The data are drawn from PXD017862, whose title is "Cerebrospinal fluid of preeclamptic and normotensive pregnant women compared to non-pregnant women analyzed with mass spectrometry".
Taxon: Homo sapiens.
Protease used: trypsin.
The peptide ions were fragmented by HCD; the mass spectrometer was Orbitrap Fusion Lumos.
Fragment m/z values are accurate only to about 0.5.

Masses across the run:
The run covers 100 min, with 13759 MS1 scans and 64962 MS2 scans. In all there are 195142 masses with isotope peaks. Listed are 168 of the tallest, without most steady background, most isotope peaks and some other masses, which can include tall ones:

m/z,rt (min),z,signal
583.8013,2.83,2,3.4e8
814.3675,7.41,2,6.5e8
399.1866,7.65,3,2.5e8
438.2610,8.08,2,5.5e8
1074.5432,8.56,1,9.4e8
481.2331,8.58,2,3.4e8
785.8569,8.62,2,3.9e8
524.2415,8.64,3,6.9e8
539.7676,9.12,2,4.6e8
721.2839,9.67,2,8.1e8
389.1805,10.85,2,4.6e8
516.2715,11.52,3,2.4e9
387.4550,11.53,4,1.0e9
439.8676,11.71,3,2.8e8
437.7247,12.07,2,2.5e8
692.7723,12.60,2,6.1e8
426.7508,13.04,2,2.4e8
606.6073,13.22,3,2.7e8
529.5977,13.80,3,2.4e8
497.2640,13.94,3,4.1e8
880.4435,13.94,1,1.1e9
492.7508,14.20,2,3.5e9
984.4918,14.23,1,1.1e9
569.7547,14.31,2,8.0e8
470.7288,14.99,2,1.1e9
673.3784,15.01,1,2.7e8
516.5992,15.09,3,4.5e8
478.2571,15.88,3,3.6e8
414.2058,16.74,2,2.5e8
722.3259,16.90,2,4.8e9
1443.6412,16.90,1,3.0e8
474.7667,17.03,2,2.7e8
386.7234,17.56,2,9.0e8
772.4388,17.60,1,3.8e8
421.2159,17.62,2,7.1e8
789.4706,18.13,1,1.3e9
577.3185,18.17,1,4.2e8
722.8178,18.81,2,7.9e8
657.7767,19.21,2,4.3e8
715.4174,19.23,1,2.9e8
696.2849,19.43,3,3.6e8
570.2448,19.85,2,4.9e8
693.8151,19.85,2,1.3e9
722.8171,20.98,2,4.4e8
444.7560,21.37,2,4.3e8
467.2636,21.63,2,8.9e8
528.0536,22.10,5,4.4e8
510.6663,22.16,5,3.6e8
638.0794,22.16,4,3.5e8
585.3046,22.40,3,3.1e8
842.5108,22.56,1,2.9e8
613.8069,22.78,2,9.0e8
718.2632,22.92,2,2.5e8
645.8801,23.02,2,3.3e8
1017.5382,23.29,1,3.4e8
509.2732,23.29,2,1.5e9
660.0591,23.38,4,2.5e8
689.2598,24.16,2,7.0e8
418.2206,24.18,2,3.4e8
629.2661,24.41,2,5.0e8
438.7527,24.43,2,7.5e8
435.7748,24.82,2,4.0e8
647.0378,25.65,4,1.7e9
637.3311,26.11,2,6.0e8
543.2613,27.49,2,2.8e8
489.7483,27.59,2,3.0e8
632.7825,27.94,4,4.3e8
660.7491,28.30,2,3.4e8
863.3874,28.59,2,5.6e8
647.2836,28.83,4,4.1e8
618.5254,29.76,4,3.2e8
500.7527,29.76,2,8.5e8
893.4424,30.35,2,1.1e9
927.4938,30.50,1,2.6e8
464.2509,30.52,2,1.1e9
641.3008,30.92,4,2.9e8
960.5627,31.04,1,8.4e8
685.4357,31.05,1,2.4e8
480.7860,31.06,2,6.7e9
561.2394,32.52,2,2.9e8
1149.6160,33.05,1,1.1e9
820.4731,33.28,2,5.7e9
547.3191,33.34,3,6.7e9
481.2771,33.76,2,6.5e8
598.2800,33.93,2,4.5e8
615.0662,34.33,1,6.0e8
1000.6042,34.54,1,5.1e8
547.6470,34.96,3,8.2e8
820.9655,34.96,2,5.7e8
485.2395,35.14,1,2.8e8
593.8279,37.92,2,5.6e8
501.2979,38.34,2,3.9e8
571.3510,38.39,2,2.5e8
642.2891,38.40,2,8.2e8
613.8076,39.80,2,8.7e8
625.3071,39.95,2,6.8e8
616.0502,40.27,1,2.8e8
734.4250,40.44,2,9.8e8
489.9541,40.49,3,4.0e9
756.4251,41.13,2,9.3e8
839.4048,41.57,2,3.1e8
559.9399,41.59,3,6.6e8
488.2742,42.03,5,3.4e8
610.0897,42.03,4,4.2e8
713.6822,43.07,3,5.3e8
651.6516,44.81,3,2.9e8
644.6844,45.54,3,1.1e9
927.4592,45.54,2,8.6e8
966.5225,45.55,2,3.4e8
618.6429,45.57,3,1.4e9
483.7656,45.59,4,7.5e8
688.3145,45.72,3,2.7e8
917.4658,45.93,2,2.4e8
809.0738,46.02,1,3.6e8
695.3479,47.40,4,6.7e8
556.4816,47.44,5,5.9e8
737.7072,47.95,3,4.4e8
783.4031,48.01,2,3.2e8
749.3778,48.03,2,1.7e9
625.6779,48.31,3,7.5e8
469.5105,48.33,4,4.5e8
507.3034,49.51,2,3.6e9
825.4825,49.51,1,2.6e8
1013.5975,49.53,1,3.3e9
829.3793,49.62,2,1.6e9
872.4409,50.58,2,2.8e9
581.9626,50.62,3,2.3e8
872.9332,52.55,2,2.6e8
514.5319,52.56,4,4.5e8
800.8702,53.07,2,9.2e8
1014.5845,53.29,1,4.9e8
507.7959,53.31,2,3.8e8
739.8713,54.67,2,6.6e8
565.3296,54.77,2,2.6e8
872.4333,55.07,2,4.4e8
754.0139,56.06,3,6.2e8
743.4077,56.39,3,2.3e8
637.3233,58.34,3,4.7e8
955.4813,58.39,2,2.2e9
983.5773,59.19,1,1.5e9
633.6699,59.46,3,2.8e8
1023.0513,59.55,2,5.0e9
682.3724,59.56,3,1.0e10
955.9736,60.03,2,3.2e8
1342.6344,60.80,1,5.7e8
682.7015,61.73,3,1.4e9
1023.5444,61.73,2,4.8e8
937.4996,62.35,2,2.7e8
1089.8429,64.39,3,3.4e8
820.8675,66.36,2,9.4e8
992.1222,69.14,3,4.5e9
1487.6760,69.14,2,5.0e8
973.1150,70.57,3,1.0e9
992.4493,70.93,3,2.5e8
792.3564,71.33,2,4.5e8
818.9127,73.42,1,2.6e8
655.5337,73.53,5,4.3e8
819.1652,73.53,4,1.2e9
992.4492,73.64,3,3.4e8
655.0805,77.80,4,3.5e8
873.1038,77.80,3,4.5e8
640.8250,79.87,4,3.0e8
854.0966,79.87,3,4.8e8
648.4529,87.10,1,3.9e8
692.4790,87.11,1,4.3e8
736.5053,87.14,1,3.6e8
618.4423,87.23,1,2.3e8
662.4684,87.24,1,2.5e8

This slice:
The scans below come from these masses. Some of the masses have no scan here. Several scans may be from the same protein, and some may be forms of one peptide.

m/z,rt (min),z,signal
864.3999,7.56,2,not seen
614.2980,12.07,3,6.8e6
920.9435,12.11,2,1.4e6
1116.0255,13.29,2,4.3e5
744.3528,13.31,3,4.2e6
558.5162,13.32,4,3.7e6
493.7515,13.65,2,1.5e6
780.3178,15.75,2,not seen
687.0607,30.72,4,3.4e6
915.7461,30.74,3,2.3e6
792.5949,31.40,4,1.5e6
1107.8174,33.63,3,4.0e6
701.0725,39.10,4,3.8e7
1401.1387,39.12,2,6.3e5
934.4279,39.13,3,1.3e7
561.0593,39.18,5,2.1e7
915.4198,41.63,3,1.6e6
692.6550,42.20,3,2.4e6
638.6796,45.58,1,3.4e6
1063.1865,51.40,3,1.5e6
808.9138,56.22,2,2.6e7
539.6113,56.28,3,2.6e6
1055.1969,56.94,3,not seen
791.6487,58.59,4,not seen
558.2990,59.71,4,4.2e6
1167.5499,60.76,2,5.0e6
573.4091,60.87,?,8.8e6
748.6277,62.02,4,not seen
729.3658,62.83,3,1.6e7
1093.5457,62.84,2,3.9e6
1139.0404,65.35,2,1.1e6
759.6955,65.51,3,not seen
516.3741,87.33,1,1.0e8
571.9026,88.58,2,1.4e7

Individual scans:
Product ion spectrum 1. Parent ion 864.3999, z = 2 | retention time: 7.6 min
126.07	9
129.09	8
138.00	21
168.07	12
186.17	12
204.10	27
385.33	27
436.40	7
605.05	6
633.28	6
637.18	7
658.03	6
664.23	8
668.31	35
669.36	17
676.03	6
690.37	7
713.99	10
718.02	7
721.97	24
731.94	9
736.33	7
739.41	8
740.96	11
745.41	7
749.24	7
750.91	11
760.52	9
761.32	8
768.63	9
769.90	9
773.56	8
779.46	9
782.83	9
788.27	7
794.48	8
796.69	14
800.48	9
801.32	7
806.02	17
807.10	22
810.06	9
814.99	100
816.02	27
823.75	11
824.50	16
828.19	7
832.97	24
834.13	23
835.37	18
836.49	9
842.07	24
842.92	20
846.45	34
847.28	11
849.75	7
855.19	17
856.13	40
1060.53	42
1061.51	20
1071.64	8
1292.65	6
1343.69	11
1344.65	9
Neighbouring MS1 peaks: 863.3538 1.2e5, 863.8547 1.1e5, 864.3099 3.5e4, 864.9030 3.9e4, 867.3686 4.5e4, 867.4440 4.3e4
Peak labels: {"385.33": "b3", "436.40": "y4", "668.31": "b6", "669.36": "b6 isotope", "690.37": "b13++", "739.41": "b7", "773.56": "y7", "1060.53": "y10", "1061.51": "y10 isotope", "1292.65": "b12", "1343.69": "y13", "1344.65": "y13 isotope"}
Proposed peptides:
  LRDPADASEAHESSSR (35%)
Protein: Secretogranin-1 (CHGB, P05060), if the peptide is right

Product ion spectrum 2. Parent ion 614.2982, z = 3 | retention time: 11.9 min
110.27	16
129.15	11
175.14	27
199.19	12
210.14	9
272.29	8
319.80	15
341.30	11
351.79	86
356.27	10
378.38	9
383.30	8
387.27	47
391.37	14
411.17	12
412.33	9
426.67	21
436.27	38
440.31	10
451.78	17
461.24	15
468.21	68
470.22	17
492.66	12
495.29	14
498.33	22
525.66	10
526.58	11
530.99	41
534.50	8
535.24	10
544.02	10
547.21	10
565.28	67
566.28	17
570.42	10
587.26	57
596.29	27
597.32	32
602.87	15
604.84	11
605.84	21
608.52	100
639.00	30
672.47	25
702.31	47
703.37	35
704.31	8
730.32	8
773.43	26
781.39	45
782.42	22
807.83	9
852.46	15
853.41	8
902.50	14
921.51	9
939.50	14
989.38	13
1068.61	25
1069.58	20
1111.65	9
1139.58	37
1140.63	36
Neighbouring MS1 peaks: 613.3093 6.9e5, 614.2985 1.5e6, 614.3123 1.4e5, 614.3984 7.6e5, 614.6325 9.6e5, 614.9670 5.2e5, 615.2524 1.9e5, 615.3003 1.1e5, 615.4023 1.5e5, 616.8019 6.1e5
Peak labels: {"175.14": "y1", "199.19": "a2", "351.79": "y6++", "383.30": "b3", "387.27": "y7++", "391.37": "b7++", "436.27": "y4", "451.78": "y8++", "461.24": "b9-H2O++", "470.22": "b9++", "495.29": "y9++", "498.33": "b4", "530.99": "y10++", "535.24": "b10++", "565.28": "y5", "566.28": "y5 isotope", "570.42": "b11++", "608.52": "prec-H2O+++", "639.00": "b12++", "672.47": "y13++", "702.31": "y6", "773.43": "y7", "781.39": "b7", "782.42": "b7 isotope", "807.83": "y15++", "852.46": "b8", "853.41": "b8 isotope", "902.50": "y8", "921.51": "b9-H2O", "939.50": "b9", "989.38": "y9", "1068.61": "b10", "1069.58": "b10 isotope", "1139.58": "b11"}
Proposed peptides:
  LLRDPADASEAHESSSR (99%)
Protein: Secretogranin-1 (CHGB, P05060)

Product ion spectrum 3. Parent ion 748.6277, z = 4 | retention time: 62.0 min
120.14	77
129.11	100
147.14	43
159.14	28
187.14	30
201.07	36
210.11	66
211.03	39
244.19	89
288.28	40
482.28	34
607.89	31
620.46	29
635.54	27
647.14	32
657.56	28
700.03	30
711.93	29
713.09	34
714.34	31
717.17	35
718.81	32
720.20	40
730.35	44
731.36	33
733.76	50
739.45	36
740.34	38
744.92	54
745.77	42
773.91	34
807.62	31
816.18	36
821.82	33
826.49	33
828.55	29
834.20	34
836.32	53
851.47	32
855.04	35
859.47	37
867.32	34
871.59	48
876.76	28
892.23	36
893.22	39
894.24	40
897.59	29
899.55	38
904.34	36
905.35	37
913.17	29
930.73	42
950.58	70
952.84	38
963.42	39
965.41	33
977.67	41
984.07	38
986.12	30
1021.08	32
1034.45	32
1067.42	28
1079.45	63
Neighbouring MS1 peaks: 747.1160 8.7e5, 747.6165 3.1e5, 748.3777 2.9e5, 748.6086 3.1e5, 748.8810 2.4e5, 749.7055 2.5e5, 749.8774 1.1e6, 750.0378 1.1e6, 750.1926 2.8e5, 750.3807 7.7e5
Peak labels: {"129.11": "y1-H2O", "147.14": "y1", "159.14": "a2", "187.14": "b2", "711.93": "y18+++", "892.23": "y7", "963.42": "y8", "1034.45": "y9", "1067.42": "y18++"}
Proposed peptides:
  ADQTVLTEDEKKELENLAAM(ox)DLELQK isolated at M+1 (45%)
Protein: Secretogranin-1 (CHGB, P05060), if the peptide is right

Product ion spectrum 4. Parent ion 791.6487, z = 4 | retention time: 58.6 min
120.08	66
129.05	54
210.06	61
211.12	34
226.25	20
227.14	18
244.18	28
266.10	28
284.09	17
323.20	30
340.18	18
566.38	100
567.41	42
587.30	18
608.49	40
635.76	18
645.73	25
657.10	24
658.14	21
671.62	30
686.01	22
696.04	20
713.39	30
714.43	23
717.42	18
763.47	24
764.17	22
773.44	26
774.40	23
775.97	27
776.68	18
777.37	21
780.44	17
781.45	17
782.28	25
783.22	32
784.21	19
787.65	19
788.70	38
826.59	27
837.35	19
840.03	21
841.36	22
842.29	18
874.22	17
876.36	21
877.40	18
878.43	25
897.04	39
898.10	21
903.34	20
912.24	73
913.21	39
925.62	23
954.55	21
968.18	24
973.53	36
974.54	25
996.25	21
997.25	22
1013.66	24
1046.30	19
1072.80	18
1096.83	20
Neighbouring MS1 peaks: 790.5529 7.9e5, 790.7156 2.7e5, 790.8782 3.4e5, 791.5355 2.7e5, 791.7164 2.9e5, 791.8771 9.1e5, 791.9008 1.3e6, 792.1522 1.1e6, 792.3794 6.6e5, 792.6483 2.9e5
Peak labels: {"120.08": "imm F", "129.05": "y1-H2O", "244.18": "y2", "566.38": "y5", "567.41": "y5 isotope", "587.30": "b11++", "608.49": "y17+++", "635.76": "b12++", "671.62": "b13++", "686.01": "y13++", "713.39": "y6", "773.44": "b7", "826.59": "y7", "841.36": "b16++", "876.36": "b8", "912.24": "y17++", "954.55": "b19++", "973.53": "y8", "974.54": "y8 isotope", "996.25": "y19++", "1072.80": "y9"}
Proposed peptides:
  SCDKTHTCPPCPAPELLGGPSVFLFPPKPK (99%)
Protein: Immunoglobulin gamma-1 heavy chain (P0DOX5) (or a close relative)

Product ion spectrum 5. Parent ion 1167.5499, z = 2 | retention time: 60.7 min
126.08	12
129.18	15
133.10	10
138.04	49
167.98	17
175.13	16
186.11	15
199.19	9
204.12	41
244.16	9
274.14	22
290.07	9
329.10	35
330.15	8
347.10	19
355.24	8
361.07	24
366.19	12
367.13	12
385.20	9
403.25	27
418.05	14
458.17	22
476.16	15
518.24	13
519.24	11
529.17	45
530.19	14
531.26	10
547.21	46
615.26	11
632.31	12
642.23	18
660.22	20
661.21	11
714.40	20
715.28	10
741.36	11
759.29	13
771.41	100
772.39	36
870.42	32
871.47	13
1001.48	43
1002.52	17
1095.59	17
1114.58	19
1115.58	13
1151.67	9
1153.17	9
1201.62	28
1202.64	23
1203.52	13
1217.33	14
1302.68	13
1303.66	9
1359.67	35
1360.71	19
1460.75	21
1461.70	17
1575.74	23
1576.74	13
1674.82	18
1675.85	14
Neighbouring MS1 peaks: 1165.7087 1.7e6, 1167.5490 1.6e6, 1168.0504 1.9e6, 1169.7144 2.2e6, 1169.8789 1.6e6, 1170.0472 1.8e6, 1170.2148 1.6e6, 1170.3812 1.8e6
Peak labels: {"175.13": "y1", "274.14": "y2", "329.10": "b3-H2O", "347.10": "b3", "385.20": "y3-H2O", "403.25": "y3", "458.17": "b4-H2O", "476.16": "b4", "518.24": "y4", "529.17": "b5-H2O", "530.19": "b5-H2O isotope", "547.21": "b5", "632.31": "a6", "642.23": "b6-H2O", "660.22": "b6", "661.21": "b6 isotope", "714.40": "y6", "715.28": "y6 isotope", "741.36": "b7-H2O", "759.29": "b7", "771.41": "y7", "772.39": "y7 isotope", "870.42": "y8", "871.47": "y8 isotope", "1001.48": "y9", "1002.52": "y9 isotope", "1114.58": "y10", "1115.58": "y10 isotope", "1201.62": "y11", "1202.64": "y11 isotope", "1302.68": "y12", "1303.66": "y12 isotope", "1359.67": "y13", "1360.71": "y13 isotope", "1460.75": "y14", "1461.70": "y14 isotope", "1575.74": "y15", "1576.74": "y15 isotope", "1674.82": "y16", "1675.85": "y16 isotope"}
Proposed peptides:
  EGC(cam)EAIVDTGTSLMVGPVDEVR (99%)
Protein: Cathepsin D (CTSD, P07339)

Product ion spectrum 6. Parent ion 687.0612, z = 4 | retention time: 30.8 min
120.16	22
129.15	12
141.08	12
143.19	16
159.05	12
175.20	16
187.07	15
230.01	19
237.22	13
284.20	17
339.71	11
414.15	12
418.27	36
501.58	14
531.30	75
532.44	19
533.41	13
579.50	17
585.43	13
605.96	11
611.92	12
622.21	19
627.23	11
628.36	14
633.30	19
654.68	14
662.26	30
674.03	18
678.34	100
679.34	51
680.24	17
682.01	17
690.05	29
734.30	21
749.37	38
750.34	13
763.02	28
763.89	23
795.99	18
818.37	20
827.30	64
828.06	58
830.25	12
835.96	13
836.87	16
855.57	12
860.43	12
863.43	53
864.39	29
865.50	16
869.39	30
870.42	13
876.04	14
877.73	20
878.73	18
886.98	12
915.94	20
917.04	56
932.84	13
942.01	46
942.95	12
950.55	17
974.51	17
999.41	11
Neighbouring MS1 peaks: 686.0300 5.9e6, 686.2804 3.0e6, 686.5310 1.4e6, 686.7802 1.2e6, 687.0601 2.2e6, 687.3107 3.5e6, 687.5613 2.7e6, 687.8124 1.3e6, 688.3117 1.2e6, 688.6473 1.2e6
Peak labels: {"120.16": "imm F", "159.05": "a2", "175.20": "y1", "187.07": "b2", "339.71": "y5++", "418.27": "y3", "531.30": "y4", "532.44": "y4 isotope", "678.34": "y5", "679.34": "y5 isotope", "734.30": "b7 or b13++", "749.37": "y6", "750.34": "y6 isotope", "763.02": "b14++", "818.37": "b15-H2O++", "827.30": "b15++", "863.43": "y7", "864.39": "y7 isotope", "942.01": "b17++", "974.51": "y8-NH3", "999.41": "b9"}
Proposed peptides:
  GEDSSEEKHLEEPGETQNAFLNER (99%)
Protein: Secretogranin-1 (CHGB, P05060)

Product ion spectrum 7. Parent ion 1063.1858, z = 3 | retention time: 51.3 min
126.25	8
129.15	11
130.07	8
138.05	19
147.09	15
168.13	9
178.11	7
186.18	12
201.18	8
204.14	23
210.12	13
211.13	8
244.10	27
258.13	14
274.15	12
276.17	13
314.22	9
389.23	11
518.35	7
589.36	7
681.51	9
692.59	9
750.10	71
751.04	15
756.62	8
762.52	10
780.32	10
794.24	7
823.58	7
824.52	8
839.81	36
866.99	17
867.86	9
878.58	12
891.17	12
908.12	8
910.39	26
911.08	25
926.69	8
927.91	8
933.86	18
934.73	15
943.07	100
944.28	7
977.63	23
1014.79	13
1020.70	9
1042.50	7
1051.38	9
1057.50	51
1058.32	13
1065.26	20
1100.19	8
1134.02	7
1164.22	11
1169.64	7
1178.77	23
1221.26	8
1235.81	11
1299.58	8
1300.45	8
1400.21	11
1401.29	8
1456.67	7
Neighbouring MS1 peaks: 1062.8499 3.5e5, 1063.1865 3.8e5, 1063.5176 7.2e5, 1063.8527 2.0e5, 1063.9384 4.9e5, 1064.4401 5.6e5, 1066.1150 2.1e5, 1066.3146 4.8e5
Peak labels: {"129.15": "y1-H2O", "147.09": "y1", "258.13": "b2", "276.17": "y2", "389.23": "y3", "518.35": "y4", "589.36": "y5", "692.59": "b12++", "750.10": "b13++", "762.52": "b20+++", "866.99": "b23+++", "878.58": "b15++", "1134.02": "b20-H2O++", "1169.64": "b21-H2O++", "1178.77": "b21++", "1299.58": "b23++"}
Proposed peptides:
  KEEEGSANRRPEDQELESLSAIEAELEK isolated at M+1 (90%)
Protein: Chromogranin-A (CHGA, P10645)

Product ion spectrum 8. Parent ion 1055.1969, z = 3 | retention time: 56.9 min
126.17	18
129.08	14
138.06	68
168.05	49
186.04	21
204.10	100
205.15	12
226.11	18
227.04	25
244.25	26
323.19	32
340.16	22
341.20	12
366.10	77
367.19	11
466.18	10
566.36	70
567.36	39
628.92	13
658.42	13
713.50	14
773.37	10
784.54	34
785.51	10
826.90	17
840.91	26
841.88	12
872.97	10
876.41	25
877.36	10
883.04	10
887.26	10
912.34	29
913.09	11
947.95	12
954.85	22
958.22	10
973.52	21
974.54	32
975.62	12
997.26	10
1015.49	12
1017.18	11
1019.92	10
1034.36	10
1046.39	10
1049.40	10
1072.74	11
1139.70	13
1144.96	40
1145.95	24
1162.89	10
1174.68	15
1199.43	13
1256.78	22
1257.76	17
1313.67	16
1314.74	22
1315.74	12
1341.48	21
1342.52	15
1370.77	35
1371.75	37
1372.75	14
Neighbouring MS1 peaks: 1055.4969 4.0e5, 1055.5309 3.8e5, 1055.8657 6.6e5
Same neutral mass as scan 4, at another charge, but 2 min earlier. Shared peaks include scan 4's b8, b16++, b19++, y2, y5, y6, y9 and y17++.
Peak labels: {"129.08": "y1-H2O", "226.11": "y2-H2O", "244.25": "y2", "566.36": "y5", "628.92": "y11++", "713.50": "y6", "773.37": "b7", "784.54": "b15++", "840.91": "b16++", "876.41": "b8", "877.36": "b8 isotope", "912.34": "y17++", "954.85": "b19++", "973.52": "y8 or b9", "974.54": "b28+++", "1046.39": "b21++", "1049.40": "prec-H2O+++", "1072.74": "y9", "1144.96": "y22++", "1256.78": "y11", "1257.76": "y11 isotope", "1313.67": "y12", "1341.48": "b13", "1342.52": "b13 isotope", "1370.77": "y13"}
Proposed peptides:
  SCDKTHTCPPCPAPELLGGPSVFLFPPKPK (99%)
Protein: Immunoglobulin gamma-1 heavy chain (P0DOX5) (or a close relative)

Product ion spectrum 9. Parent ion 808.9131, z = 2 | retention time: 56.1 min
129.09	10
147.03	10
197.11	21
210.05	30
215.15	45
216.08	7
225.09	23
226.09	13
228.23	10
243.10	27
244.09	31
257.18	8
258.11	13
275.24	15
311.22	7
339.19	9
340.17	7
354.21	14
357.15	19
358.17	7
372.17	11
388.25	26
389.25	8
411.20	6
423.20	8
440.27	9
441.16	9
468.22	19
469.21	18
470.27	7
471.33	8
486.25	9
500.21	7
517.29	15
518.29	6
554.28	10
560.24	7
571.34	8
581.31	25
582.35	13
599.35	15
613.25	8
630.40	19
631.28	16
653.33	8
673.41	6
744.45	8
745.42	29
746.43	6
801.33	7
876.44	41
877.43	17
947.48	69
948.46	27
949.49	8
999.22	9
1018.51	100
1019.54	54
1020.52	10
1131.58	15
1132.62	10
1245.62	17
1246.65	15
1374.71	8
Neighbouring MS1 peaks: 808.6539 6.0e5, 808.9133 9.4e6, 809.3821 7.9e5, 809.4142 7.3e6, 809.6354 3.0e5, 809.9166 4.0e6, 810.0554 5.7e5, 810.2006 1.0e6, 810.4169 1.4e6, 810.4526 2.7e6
Peak labels: {"129.09": "y1-H2O", "147.03": "y1", "215.15": "a2", "225.09": "b2-H2O", "243.10": "b2", "257.18": "y2-H2O", "258.11": "y2-NH3", "275.24": "y2", "354.21": "b3-H2O", "372.17": "b3", "388.25": "y3", "389.25": "y3 isotope", "468.22": "b4-H2O", "486.25": "b4", "500.21": "y4-NH3", "517.29": "y4", "518.29": "y4 isotope", "571.34": "a5", "581.31": "b5-H2O", "599.35": "b5", "613.25": "y5-NH3", "630.40": "y5", "653.33": "b6-NH3", "744.45": "y13++", "745.42": "y6", "746.43": "y6 isotope", "876.44": "y7", "877.43": "y7 isotope", "947.48": "y8", "948.46": "y8 isotope", "1018.51": "y9", "1019.54": "y9 isotope", "1131.58": "y10", "1132.62": "y10 isotope", "1245.62": "y11", "1246.65": "y11 isotope", "1374.71": "y12"}
Proposed peptides:
  ELENLAAMDLELQK (99%)
Protein: Secretogranin-1 (CHGB, P05060)

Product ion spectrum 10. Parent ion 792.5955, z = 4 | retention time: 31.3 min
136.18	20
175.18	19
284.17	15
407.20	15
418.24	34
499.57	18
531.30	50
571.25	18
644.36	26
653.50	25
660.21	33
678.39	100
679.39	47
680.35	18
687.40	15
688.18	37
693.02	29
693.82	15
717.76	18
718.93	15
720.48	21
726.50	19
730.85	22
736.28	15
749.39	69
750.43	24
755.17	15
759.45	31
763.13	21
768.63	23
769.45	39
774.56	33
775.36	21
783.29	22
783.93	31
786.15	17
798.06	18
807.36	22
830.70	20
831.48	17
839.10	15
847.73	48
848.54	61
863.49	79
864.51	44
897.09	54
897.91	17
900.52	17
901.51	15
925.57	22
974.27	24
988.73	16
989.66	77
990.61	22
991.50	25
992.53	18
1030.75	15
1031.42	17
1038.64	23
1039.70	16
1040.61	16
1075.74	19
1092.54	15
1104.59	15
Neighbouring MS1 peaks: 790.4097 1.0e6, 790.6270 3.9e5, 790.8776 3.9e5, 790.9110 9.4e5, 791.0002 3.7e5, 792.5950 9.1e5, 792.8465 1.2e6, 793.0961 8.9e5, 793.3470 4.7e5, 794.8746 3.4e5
Compared with scan 6, the neutral mass is about 422.14 Da heavier. Recurring here: that scan's y1, y3, y4, y5, y6 and y7. Moved by the same mass, divided by the ion's charge: that scan's b14++ to 974.27 (b17++ here), b15++ to 1038.64 (b18++ here).
Peak labels: {"175.18": "y1", "418.24": "y3", "531.30": "y4", "644.36": "b6", "660.21": "b18-H3PO4+++", "678.39": "y5", "679.39": "y5 isotope", "749.39": "y6", "750.43": "y6 isotope", "774.56": "b21-H3PO4+++", "783.29": "b14-H3PO4++", "863.49": "y7", "864.51": "y7 isotope", "897.09": "b15++", "974.27": "b17++", "989.66": "b18-H3PO4++", "991.50": "y8", "992.53": "y8 isotope", "1038.64": "b18++", "1092.54": "y9"}
Proposed peptides:
  GERGEDSS(ph)EEKHLEEPGETQNAFLNER (55%)
  GERGEDS(ph)SEEKHLEEPGETQNAFLNER (40%)
The fragments leave the site open.
Protein: Secretogranin-1 (CHGB, P05060)

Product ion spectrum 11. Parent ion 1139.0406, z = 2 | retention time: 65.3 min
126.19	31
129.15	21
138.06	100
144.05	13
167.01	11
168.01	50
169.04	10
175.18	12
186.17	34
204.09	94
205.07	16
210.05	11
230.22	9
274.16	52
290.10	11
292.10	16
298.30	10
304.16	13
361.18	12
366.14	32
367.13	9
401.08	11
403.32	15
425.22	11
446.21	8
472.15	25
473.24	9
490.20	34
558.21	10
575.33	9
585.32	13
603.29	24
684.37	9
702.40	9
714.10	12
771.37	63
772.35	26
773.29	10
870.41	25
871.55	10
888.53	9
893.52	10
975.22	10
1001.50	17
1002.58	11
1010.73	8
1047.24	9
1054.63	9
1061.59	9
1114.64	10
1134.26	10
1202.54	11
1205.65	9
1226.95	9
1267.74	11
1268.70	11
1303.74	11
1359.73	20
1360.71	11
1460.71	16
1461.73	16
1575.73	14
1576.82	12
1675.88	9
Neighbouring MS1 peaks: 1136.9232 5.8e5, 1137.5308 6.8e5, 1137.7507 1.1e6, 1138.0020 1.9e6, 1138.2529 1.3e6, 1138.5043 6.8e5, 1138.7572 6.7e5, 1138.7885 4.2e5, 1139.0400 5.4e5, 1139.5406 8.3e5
Relative to scan 5, this peptide measures about 57.02 Da lighter. Shared peaks include that scan's y3, y7, y8, y9, y10, y13, y14 and y15. Shifted by that mass: scan 5's b3 to 290.10, b5 to 490.20, b6 to 603.29, b7 to 702.40.
Peak labels: {"175.18": "y1", "274.16": "y2", "290.10": "b3", "401.08": "b4-H2O", "403.32": "y3", "472.15": "b5-H2O", "473.24": "b5-H2O isotope", "490.20": "b5", "575.33": "a6", "585.32": "b6-H2O", "603.29": "b6", "684.37": "b7-H2O", "702.40": "b7", "771.37": "y7", "772.35": "y7 isotope", "870.41": "y8", "871.55": "y8 isotope", "1001.50": "y9", "1002.58": "y9 isotope", "1114.64": "y10", "1359.73": "y13", "1360.71": "y13 isotope", "1460.71": "y14", "1461.73": "y14 isotope", "1575.73": "y15", "1576.82": "y15 isotope"}
Proposed peptides:
  EGCEAIVDTGTSLMVGPVDEVR (99%)
Protein: Cathepsin D (CTSD, P07339)

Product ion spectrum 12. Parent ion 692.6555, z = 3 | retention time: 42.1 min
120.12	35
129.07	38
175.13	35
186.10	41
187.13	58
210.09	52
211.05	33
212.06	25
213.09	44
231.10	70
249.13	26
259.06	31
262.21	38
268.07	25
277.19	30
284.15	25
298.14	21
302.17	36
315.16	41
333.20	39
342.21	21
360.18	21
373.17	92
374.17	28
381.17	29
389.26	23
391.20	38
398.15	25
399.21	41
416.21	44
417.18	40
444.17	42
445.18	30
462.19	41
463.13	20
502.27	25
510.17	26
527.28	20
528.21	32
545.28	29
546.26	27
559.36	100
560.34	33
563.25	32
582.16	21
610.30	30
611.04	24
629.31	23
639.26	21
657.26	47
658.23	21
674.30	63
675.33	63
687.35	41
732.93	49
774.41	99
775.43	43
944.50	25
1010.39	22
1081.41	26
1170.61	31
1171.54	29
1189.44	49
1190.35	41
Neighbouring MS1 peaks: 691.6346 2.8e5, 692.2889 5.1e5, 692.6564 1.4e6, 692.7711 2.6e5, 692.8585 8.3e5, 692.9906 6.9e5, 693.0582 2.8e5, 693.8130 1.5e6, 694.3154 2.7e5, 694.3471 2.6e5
Peak labels: {"175.13": "y1", "389.26": "y3", "502.27": "y4", "527.28": "b5-NH3", "559.36": "y5", "560.34": "y5 isotope", "629.31": "y12-H2O++", "687.35": "y6", "774.41": "y7", "775.43": "y7 isotope", "944.50": "y9", "1189.44": "b12", "1190.35": "b12 isotope"}
Proposed peptides:
  YPGPQ(deam)AEGDSEGLSQGLVDR (40%)
Protein: Chromogranin-A (CHGA, P10645), if the peptide is right

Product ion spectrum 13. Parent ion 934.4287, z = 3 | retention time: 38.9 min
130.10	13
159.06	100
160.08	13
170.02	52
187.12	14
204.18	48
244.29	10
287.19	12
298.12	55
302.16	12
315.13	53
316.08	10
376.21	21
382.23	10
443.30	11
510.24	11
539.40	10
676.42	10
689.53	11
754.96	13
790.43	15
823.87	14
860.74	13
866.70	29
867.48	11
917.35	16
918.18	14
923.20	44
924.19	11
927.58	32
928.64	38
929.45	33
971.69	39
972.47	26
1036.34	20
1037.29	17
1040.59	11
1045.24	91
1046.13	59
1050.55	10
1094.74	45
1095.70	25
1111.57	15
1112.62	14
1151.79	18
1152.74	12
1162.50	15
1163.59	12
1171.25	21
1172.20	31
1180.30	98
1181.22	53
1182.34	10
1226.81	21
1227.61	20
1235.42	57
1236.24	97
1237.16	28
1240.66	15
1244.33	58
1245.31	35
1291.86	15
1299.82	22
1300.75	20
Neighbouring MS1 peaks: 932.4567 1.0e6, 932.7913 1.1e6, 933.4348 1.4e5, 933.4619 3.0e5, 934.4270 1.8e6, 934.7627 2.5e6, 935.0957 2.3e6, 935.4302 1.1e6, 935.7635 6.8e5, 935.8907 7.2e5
Peak labels: {"130.10": "y1-NH3", "159.06": "imm W", "287.19": "a2", "298.12": "b2-NH3", "315.13": "b2", "376.21": "y3", "443.30": "b3", "539.40": "y4", "676.42": "y5", "689.53": "y11++", "754.96": "y12++", "790.43": "y6", "927.58": "y7", "928.64": "prec-H2O+++", "971.69": "y16++", "1040.59": "y8", "1045.24": "y17++", "1094.74": "y18++", "1111.57": "y9", "1151.79": "y19++", "1171.25": "y20-H2O++", "1180.30": "y20++", "1240.66": "y10", "1244.33": "y21++"}
Proposed peptides:
  WQQGNVFSC(cam)SVMHEALHNHYTQK (99%)
Protein: Immunoglobulin gamma-1 heavy chain (P0DOX5) (or a close relative)

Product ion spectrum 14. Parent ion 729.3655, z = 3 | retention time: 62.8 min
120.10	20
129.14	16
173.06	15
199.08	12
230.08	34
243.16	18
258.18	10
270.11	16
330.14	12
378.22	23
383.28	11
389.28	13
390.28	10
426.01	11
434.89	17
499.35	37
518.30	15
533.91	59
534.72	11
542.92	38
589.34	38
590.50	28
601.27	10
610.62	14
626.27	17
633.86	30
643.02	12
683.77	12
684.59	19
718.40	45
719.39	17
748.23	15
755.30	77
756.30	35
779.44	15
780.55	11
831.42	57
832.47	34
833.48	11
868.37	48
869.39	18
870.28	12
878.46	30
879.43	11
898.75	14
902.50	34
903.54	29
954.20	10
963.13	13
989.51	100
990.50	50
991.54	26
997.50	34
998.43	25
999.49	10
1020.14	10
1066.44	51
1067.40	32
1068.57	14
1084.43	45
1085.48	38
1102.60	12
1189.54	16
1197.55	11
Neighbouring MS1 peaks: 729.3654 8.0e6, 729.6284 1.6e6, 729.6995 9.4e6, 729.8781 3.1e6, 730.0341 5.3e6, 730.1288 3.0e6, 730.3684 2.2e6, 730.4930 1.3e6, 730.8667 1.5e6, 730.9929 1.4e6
Peak labels: {"129.14": "a1 or y1-H2O", "258.18": "y2-H2O", "378.22": "b6++", "383.28": "b3", "389.28": "y3", "434.89": "b7++", "499.35": "b8++", "518.30": "y4", "533.91": "b9-H2O++", "542.92": "b9++", "589.34": "y5", "626.27": "b5", "633.86": "b11-H2O++", "643.02": "b11++", "718.40": "y6", "719.39": "y6 isotope", "755.30": "b6", "756.30": "b6 isotope", "831.42": "y7", "832.47": "y7 isotope", "868.37": "b7", "869.39": "b7 isotope", "902.50": "y8", "989.51": "y9", "990.50": "y9 isotope", "997.50": "b8", "998.43": "b8 isotope", "1066.44": "b9-H2O", "1067.40": "b9-H2O isotope", "1084.43": "b9", "1085.48": "b9 isotope", "1102.60": "y10", "1189.54": "y11", "1197.55": "b10"}
Proposed peptides:
  RPEDQELESLSAIEAELEK (99%)
Protein: Chromogranin-A (CHGA, P10645)

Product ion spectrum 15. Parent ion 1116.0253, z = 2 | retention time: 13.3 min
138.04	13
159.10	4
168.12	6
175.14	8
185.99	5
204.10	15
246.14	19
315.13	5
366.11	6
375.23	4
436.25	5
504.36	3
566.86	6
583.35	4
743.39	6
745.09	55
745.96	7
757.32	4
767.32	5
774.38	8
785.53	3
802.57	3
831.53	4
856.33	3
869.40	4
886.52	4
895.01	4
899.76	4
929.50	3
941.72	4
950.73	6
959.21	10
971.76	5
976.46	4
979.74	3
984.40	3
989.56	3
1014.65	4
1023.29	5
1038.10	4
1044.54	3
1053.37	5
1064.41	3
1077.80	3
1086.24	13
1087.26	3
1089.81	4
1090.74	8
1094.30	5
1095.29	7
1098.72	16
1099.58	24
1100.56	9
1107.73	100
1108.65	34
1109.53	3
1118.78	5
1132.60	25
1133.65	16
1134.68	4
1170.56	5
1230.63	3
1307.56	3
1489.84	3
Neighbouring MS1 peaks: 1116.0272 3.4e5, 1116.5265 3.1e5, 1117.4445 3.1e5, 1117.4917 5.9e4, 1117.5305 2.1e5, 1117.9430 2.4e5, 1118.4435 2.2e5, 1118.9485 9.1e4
Peak labels: {"175.14": "y1", "246.14": "y2", "315.13": "b2", "375.23": "y3", "504.36": "y4", "566.86": "y9++", "743.39": "b6", "745.09": "y12++", "757.32": "y6-NH3", "774.38": "y6", "802.57": "y13++", "856.33": "b7", "895.01": "y15++", "959.21": "y16++", "984.40": "b8", "1099.58": "b9", "1100.56": "b9 isotope", "1132.60": "y9", "1133.65": "y9 isotope", "1230.63": "y10-NH3"}
Proposed peptides:
  WQQQGDLQDTKENREEAR (99%)
Protein: Secretogranin-1 (CHGB, P05060)

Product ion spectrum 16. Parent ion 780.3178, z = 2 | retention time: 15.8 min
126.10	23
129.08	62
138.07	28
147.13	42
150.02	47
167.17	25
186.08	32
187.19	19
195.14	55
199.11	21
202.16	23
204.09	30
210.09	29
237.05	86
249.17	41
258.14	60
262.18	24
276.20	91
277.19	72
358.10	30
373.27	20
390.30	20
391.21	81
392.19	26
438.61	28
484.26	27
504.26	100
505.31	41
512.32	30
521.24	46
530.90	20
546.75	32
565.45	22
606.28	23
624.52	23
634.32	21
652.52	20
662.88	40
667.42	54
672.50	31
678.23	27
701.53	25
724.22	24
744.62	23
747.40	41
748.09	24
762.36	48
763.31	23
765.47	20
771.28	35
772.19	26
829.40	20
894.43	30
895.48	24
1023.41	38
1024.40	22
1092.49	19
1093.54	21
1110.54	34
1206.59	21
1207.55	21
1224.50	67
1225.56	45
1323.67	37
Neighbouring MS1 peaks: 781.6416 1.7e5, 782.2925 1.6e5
Peak labels: {"150.02": "y1", "167.17": "a2", "195.14": "b2", "237.05": "y2", "512.32": "b9++", "678.23": "b6", "747.40": "b7-H2O", "765.47": "b7", "771.28": "prec-H2O++", "894.43": "b8", "1023.41": "b9", "1024.40": "b9 isotope", "1092.49": "b10-H2O", "1093.54": "b10-NH3", "1110.54": "b10", "1206.59": "b11-H2O", "1207.55": "b11-NH3", "1224.50": "b11", "1225.56": "b11 isotope", "1323.67": "b12"}
Proposed peptides:
  GHPQEESEESNVSM (99%)
Protein: Secretogranin-1 (CHGB, P05060)

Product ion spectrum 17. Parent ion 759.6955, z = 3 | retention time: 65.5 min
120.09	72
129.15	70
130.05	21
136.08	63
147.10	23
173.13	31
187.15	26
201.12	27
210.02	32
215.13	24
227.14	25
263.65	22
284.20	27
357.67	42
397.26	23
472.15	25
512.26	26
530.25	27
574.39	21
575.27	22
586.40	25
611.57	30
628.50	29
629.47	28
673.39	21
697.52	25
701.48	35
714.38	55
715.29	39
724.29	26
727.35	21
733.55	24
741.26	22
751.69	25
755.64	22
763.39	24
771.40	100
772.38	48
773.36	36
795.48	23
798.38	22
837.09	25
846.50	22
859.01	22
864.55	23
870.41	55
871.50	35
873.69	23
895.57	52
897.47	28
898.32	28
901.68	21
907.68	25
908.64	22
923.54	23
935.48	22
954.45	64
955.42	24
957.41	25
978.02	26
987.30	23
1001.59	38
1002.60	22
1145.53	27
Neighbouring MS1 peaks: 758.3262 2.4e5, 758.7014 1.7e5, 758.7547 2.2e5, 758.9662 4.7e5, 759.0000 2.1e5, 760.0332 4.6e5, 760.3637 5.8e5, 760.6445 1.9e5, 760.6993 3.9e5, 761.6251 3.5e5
Same neutral mass as scan 11, in a different charge state and at about the same time. Recurring here: that scan's y7, y8 and y9.
Peak labels: {"187.15": "b2", "357.67": "y6++", "472.15": "b5-H2O", "575.27": "a6", "714.38": "y6", "771.40": "y7", "772.38": "y7 isotope", "870.41": "y8", "871.50": "y8 isotope", "957.41": "b10-H2O", "1001.59": "y9"}
Proposed peptides:
  EGCEAIVDTGTSLMVGPVDEVR (60%)
Protein: Cathepsin D (CTSD, P07339), if the peptide is right

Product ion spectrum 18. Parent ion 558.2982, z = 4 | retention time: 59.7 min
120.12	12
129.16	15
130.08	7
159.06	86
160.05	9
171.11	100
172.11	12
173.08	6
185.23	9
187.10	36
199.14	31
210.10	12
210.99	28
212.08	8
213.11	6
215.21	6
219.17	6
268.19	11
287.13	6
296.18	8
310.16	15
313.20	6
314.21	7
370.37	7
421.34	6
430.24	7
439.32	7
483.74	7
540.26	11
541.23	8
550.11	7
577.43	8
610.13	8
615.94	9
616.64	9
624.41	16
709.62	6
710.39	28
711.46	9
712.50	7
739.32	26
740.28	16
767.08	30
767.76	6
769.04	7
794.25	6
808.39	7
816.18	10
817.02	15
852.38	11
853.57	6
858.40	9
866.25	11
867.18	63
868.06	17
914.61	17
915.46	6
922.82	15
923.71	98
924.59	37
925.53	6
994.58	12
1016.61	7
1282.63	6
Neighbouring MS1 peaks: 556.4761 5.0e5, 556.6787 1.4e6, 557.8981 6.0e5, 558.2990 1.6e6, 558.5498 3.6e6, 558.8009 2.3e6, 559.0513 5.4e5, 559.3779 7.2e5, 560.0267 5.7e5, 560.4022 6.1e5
Peak labels: {"129.16": "y1-H2O", "159.06": "imm W", "171.11": "a2", "199.14": "b2", "268.19": "b3-H2O", "310.16": "y2", "370.37": "y6++", "439.32": "y3", "577.43": "y9++", "615.94": "y15+++", "624.41": "y5", "710.39": "y11++", "739.32": "y6", "740.28": "y6 isotope", "767.08": "y12++", "816.18": "y13++", "852.38": "y7", "853.57": "y7 isotope", "858.40": "y14-NH3++ or y14-H2O++", "867.18": "y14++", "914.61": "y15-H2O++", "923.71": "y15++", "1016.61": "y17++", "1282.63": "y10"}
Proposed peptides:
  VVSVLTVLHQ(deam)DWLN(deam)GKEYK (95%)
Protein: Immunoglobulin gamma-1 heavy chain (P0DOX5) (or a close relative)

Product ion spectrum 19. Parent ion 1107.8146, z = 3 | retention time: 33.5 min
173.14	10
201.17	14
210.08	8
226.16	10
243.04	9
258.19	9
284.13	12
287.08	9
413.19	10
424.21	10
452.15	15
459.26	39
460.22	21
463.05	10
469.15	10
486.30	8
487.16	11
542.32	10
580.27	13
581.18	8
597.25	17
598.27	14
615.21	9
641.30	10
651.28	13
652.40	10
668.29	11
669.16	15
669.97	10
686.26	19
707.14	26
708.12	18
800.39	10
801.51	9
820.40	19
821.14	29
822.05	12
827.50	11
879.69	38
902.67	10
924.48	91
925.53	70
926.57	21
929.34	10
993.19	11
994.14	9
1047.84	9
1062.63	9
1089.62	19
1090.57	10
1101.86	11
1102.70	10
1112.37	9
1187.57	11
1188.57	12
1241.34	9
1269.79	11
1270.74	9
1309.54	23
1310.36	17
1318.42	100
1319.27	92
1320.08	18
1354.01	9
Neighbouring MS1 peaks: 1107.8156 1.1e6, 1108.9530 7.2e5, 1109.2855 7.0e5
Peak labels: {"173.14": "a2", "201.17": "b2", "258.19": "b3 or y2-NH3", "459.26": "y4", "463.05": "y9++", "469.15": "b5-H2O", "487.16": "b5", "597.25": "b6-H2O", "615.21": "b6", "641.30": "y6-H2O", "668.29": "b7-H2O", "669.16": "b7-NH3", "686.26": "b7", "827.50": "y8", "924.48": "y9", "1047.84": "y19++", "1101.86": "prec-H2O+++", "1112.37": "y20++", "1241.34": "y22++", "1269.79": "y23++", "1318.42": "y24++", "1354.01": "y25++"}
Proposed peptides:
  AEGNN(deam)QAPGEEEEEEEEATNTHPPASLPSQK isolated at M+1 (25%)
  AEGNNQ(deam)APGEEEEEEEEATN(deam)THPPASLPSQK (15%)
  AEGNN(deam)QAPGEEEEEEEEATN(deam)THPPASLPSQK (15%)
  AEGN(deam)NQAPGEEEEEEEEATN(deam)THPPASLPSQK (15%)
Protein: Chromogranin-A (CHGA, P10645), if the peptide is right

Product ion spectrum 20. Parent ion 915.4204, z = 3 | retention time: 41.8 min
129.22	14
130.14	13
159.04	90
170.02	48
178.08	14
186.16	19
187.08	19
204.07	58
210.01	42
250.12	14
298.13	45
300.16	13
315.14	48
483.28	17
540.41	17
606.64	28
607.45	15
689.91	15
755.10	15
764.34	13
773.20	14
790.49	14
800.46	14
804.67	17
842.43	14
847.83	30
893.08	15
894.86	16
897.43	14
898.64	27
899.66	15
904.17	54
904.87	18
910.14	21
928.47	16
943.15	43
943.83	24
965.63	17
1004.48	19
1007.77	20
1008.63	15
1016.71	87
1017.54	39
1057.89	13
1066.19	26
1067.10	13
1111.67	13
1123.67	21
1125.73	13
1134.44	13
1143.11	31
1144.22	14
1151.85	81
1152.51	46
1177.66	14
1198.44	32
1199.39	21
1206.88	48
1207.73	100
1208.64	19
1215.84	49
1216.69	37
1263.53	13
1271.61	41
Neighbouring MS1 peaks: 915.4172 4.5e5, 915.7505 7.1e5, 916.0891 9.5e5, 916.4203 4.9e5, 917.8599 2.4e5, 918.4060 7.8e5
Compared with scan 13, this peptide measures about 57.02 Da lighter. Shared peaks include scan 13's b2, y6, y9 and y12++. Moved by the same mass, divided by the ion's charge: scan 13's y16++ to 943.15, y17++ to 1016.71, y18++ to 1066.19, y20++ to 1151.85, y21++ to 1215.84.
Peak labels: {"159.04": "imm W", "298.13": "b2-NH3", "315.14": "b2", "483.28": "b4-NH3", "755.10": "y12++", "790.49": "y6", "804.67": "y13++", "842.43": "b7-H2O", "847.83": "y14++", "943.15": "y16++", "1016.71": "y17++", "1066.19": "y18++", "1111.67": "y9", "1151.85": "y20++", "1215.84": "y21++"}
Proposed peptides:
  WQQGNVFSCSVMHEALHNHYTQK (99%)
Protein: Immunoglobulin gamma-1 heavy chain (P0DOX5) (or a close relative)

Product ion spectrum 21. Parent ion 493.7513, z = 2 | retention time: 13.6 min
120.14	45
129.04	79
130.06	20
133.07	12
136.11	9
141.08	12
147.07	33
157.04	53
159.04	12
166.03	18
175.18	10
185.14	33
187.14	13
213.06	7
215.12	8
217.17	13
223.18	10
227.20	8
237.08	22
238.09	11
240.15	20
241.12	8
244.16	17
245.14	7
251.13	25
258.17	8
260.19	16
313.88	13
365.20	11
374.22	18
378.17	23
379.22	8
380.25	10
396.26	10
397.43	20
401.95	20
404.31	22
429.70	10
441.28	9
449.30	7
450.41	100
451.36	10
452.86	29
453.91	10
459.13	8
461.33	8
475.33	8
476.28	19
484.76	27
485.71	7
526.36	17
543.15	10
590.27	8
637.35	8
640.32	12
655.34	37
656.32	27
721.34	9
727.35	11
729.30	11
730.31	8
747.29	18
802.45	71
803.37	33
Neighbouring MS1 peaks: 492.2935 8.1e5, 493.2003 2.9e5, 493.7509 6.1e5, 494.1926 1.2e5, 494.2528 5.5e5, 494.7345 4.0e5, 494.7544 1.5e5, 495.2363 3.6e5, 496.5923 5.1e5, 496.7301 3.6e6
Peak labels: {"120.14": "imm F", "129.04": "y1-H2O", "147.07": "y1", "157.04": "a2", "185.14": "b2", "260.19": "y2", "380.25": "y3-NH3", "397.43": "y3", "401.95": "y6++", "450.41": "y7++", "461.33": "b4", "484.76": "prec-H2O++", "526.36": "y4", "590.27": "b5", "637.35": "y5-H2O", "655.34": "y5", "727.35": "b6", "802.45": "y6", "803.37": "y6 isotope"}
Proposed peptides:
  SPFEQ(deam)HIK (99%)
Protein: Protein FAM3C (FAM3C, Q92520)

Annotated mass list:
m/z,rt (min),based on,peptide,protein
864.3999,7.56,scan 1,LRDPADASEAHESSSR (only a guess),"CHGB, if the peptide is right"
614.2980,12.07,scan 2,LLRDPADASEAHESSSR,CHGB
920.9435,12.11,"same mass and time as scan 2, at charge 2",LLRDPADASEAHESSSR,CHGB
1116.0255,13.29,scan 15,WQQQGDLQDTKENREEAR,CHGB
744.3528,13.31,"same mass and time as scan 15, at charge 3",WQQQGDLQDTKENREEAR,CHGB
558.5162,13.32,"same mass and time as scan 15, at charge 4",WQQQGDLQDTKENREEAR,CHGB
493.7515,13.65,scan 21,SPFEQ(deam)HIK,FAM3C
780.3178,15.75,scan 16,GHPQEESEESNVSM,CHGB
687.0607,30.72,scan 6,GEDSSEEKHLEEPGETQNAFLNER,CHGB
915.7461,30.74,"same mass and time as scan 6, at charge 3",GEDSSEEKHLEEPGETQNAFLNER,CHGB
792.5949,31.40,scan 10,GERGEDSS(ph)EEKHLEEPGETQNAFLNER (site uncertain),CHGB
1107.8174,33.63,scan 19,AEGNN(deam)QAPGEEEEEEEEATNTHPPASLPSQK isolated at M+1 (only a guess),"CHGA, if the peptide is right"
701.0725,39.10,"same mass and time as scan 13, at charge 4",WQQGNVFSC(cam)SVMHEALHNHYTQK,Immunoglobulin gamma-1 heavy chain (P0DOX5) (or a close relative)
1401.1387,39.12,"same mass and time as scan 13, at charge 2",WQQGNVFSC(cam)SVMHEALHNHYTQK,Immunoglobulin gamma-1 heavy chain (P0DOX5) (or a close relative)
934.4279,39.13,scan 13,WQQGNVFSC(cam)SVMHEALHNHYTQK,Immunoglobulin gamma-1 heavy chain (P0DOX5) (or a close relative)
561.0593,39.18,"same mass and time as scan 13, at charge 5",WQQGNVFSC(cam)SVMHEALHNHYTQK,Immunoglobulin gamma-1 heavy chain (P0DOX5) (or a close relative)
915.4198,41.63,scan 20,WQQGNVFSCSVMHEALHNHYTQK,Immunoglobulin gamma-1 heavy chain (P0DOX5) (or a close relative)
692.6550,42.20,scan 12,YPGPQ(deam)AEGDSEGLSQGLVDR (only a guess),"CHGA, if the peptide is right"
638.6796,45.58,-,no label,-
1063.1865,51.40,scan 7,KEEEGSANRRPEDQELESLSAIEAELEK isolated at M+1,CHGA
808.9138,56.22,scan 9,ELENLAAMDLELQK,CHGB
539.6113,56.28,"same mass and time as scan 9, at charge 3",ELENLAAMDLELQK,CHGB
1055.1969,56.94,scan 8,SCDKTHTCPPCPAPELLGGPSVFLFPPKPK,Immunoglobulin gamma-1 heavy chain (P0DOX5) (or a close relative)
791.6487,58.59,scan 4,SCDKTHTCPPCPAPELLGGPSVFLFPPKPK,Immunoglobulin gamma-1 heavy chain (P0DOX5) (or a close relative)
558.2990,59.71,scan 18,VVSVLTVLHQ(deam)DWLN(deam)GKEYK,Immunoglobulin gamma-1 heavy chain (P0DOX5) (or a close relative)
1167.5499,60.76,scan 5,EGC(cam)EAIVDTGTSLMVGPVDEVR,CTSD
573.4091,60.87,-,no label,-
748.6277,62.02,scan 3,ADQTVLTEDEKKELENLAAM(ox)DLELQK isolated at M+1 (only a guess),"CHGB, if the peptide is right"
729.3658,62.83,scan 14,RPEDQELESLSAIEAELEK,CHGA
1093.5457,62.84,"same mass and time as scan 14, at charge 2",RPEDQELESLSAIEAELEK,CHGA
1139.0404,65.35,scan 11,EGCEAIVDTGTSLMVGPVDEVR,CTSD
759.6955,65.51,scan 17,EGCEAIVDTGTSLMVGPVDEVR (uncertain),"CTSD, if the peptide is right"
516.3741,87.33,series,"likely an ethoxylated polymer, in a series with steps of C2H4O",-
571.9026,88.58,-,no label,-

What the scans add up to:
- Scans 2, 6, 9, 10, 15 and 16: 6 peptides of Secretogranin-1 (CHGB, P05060). These scans cover residues 85-101, 176-202, 305-318, 483-500 and 655-668 of its 677 residues. Scans 1 and 3 may belong here too.
- Scans 4, 8, 13, 18 and 20: 3 peptides of Immunoglobulin gamma-1 heavy chain (P0DOX5). These scans cover residues 221-250, 304-322 and 419-441 of its 449 residues. Each could also come from a close relative.
- Scans 7 and 14: 2 peptides of Chromogranin-A (CHGA, P10645). These scans cover residues 419-446 of its 457 residues. Scans 12 and 19 may belong here too.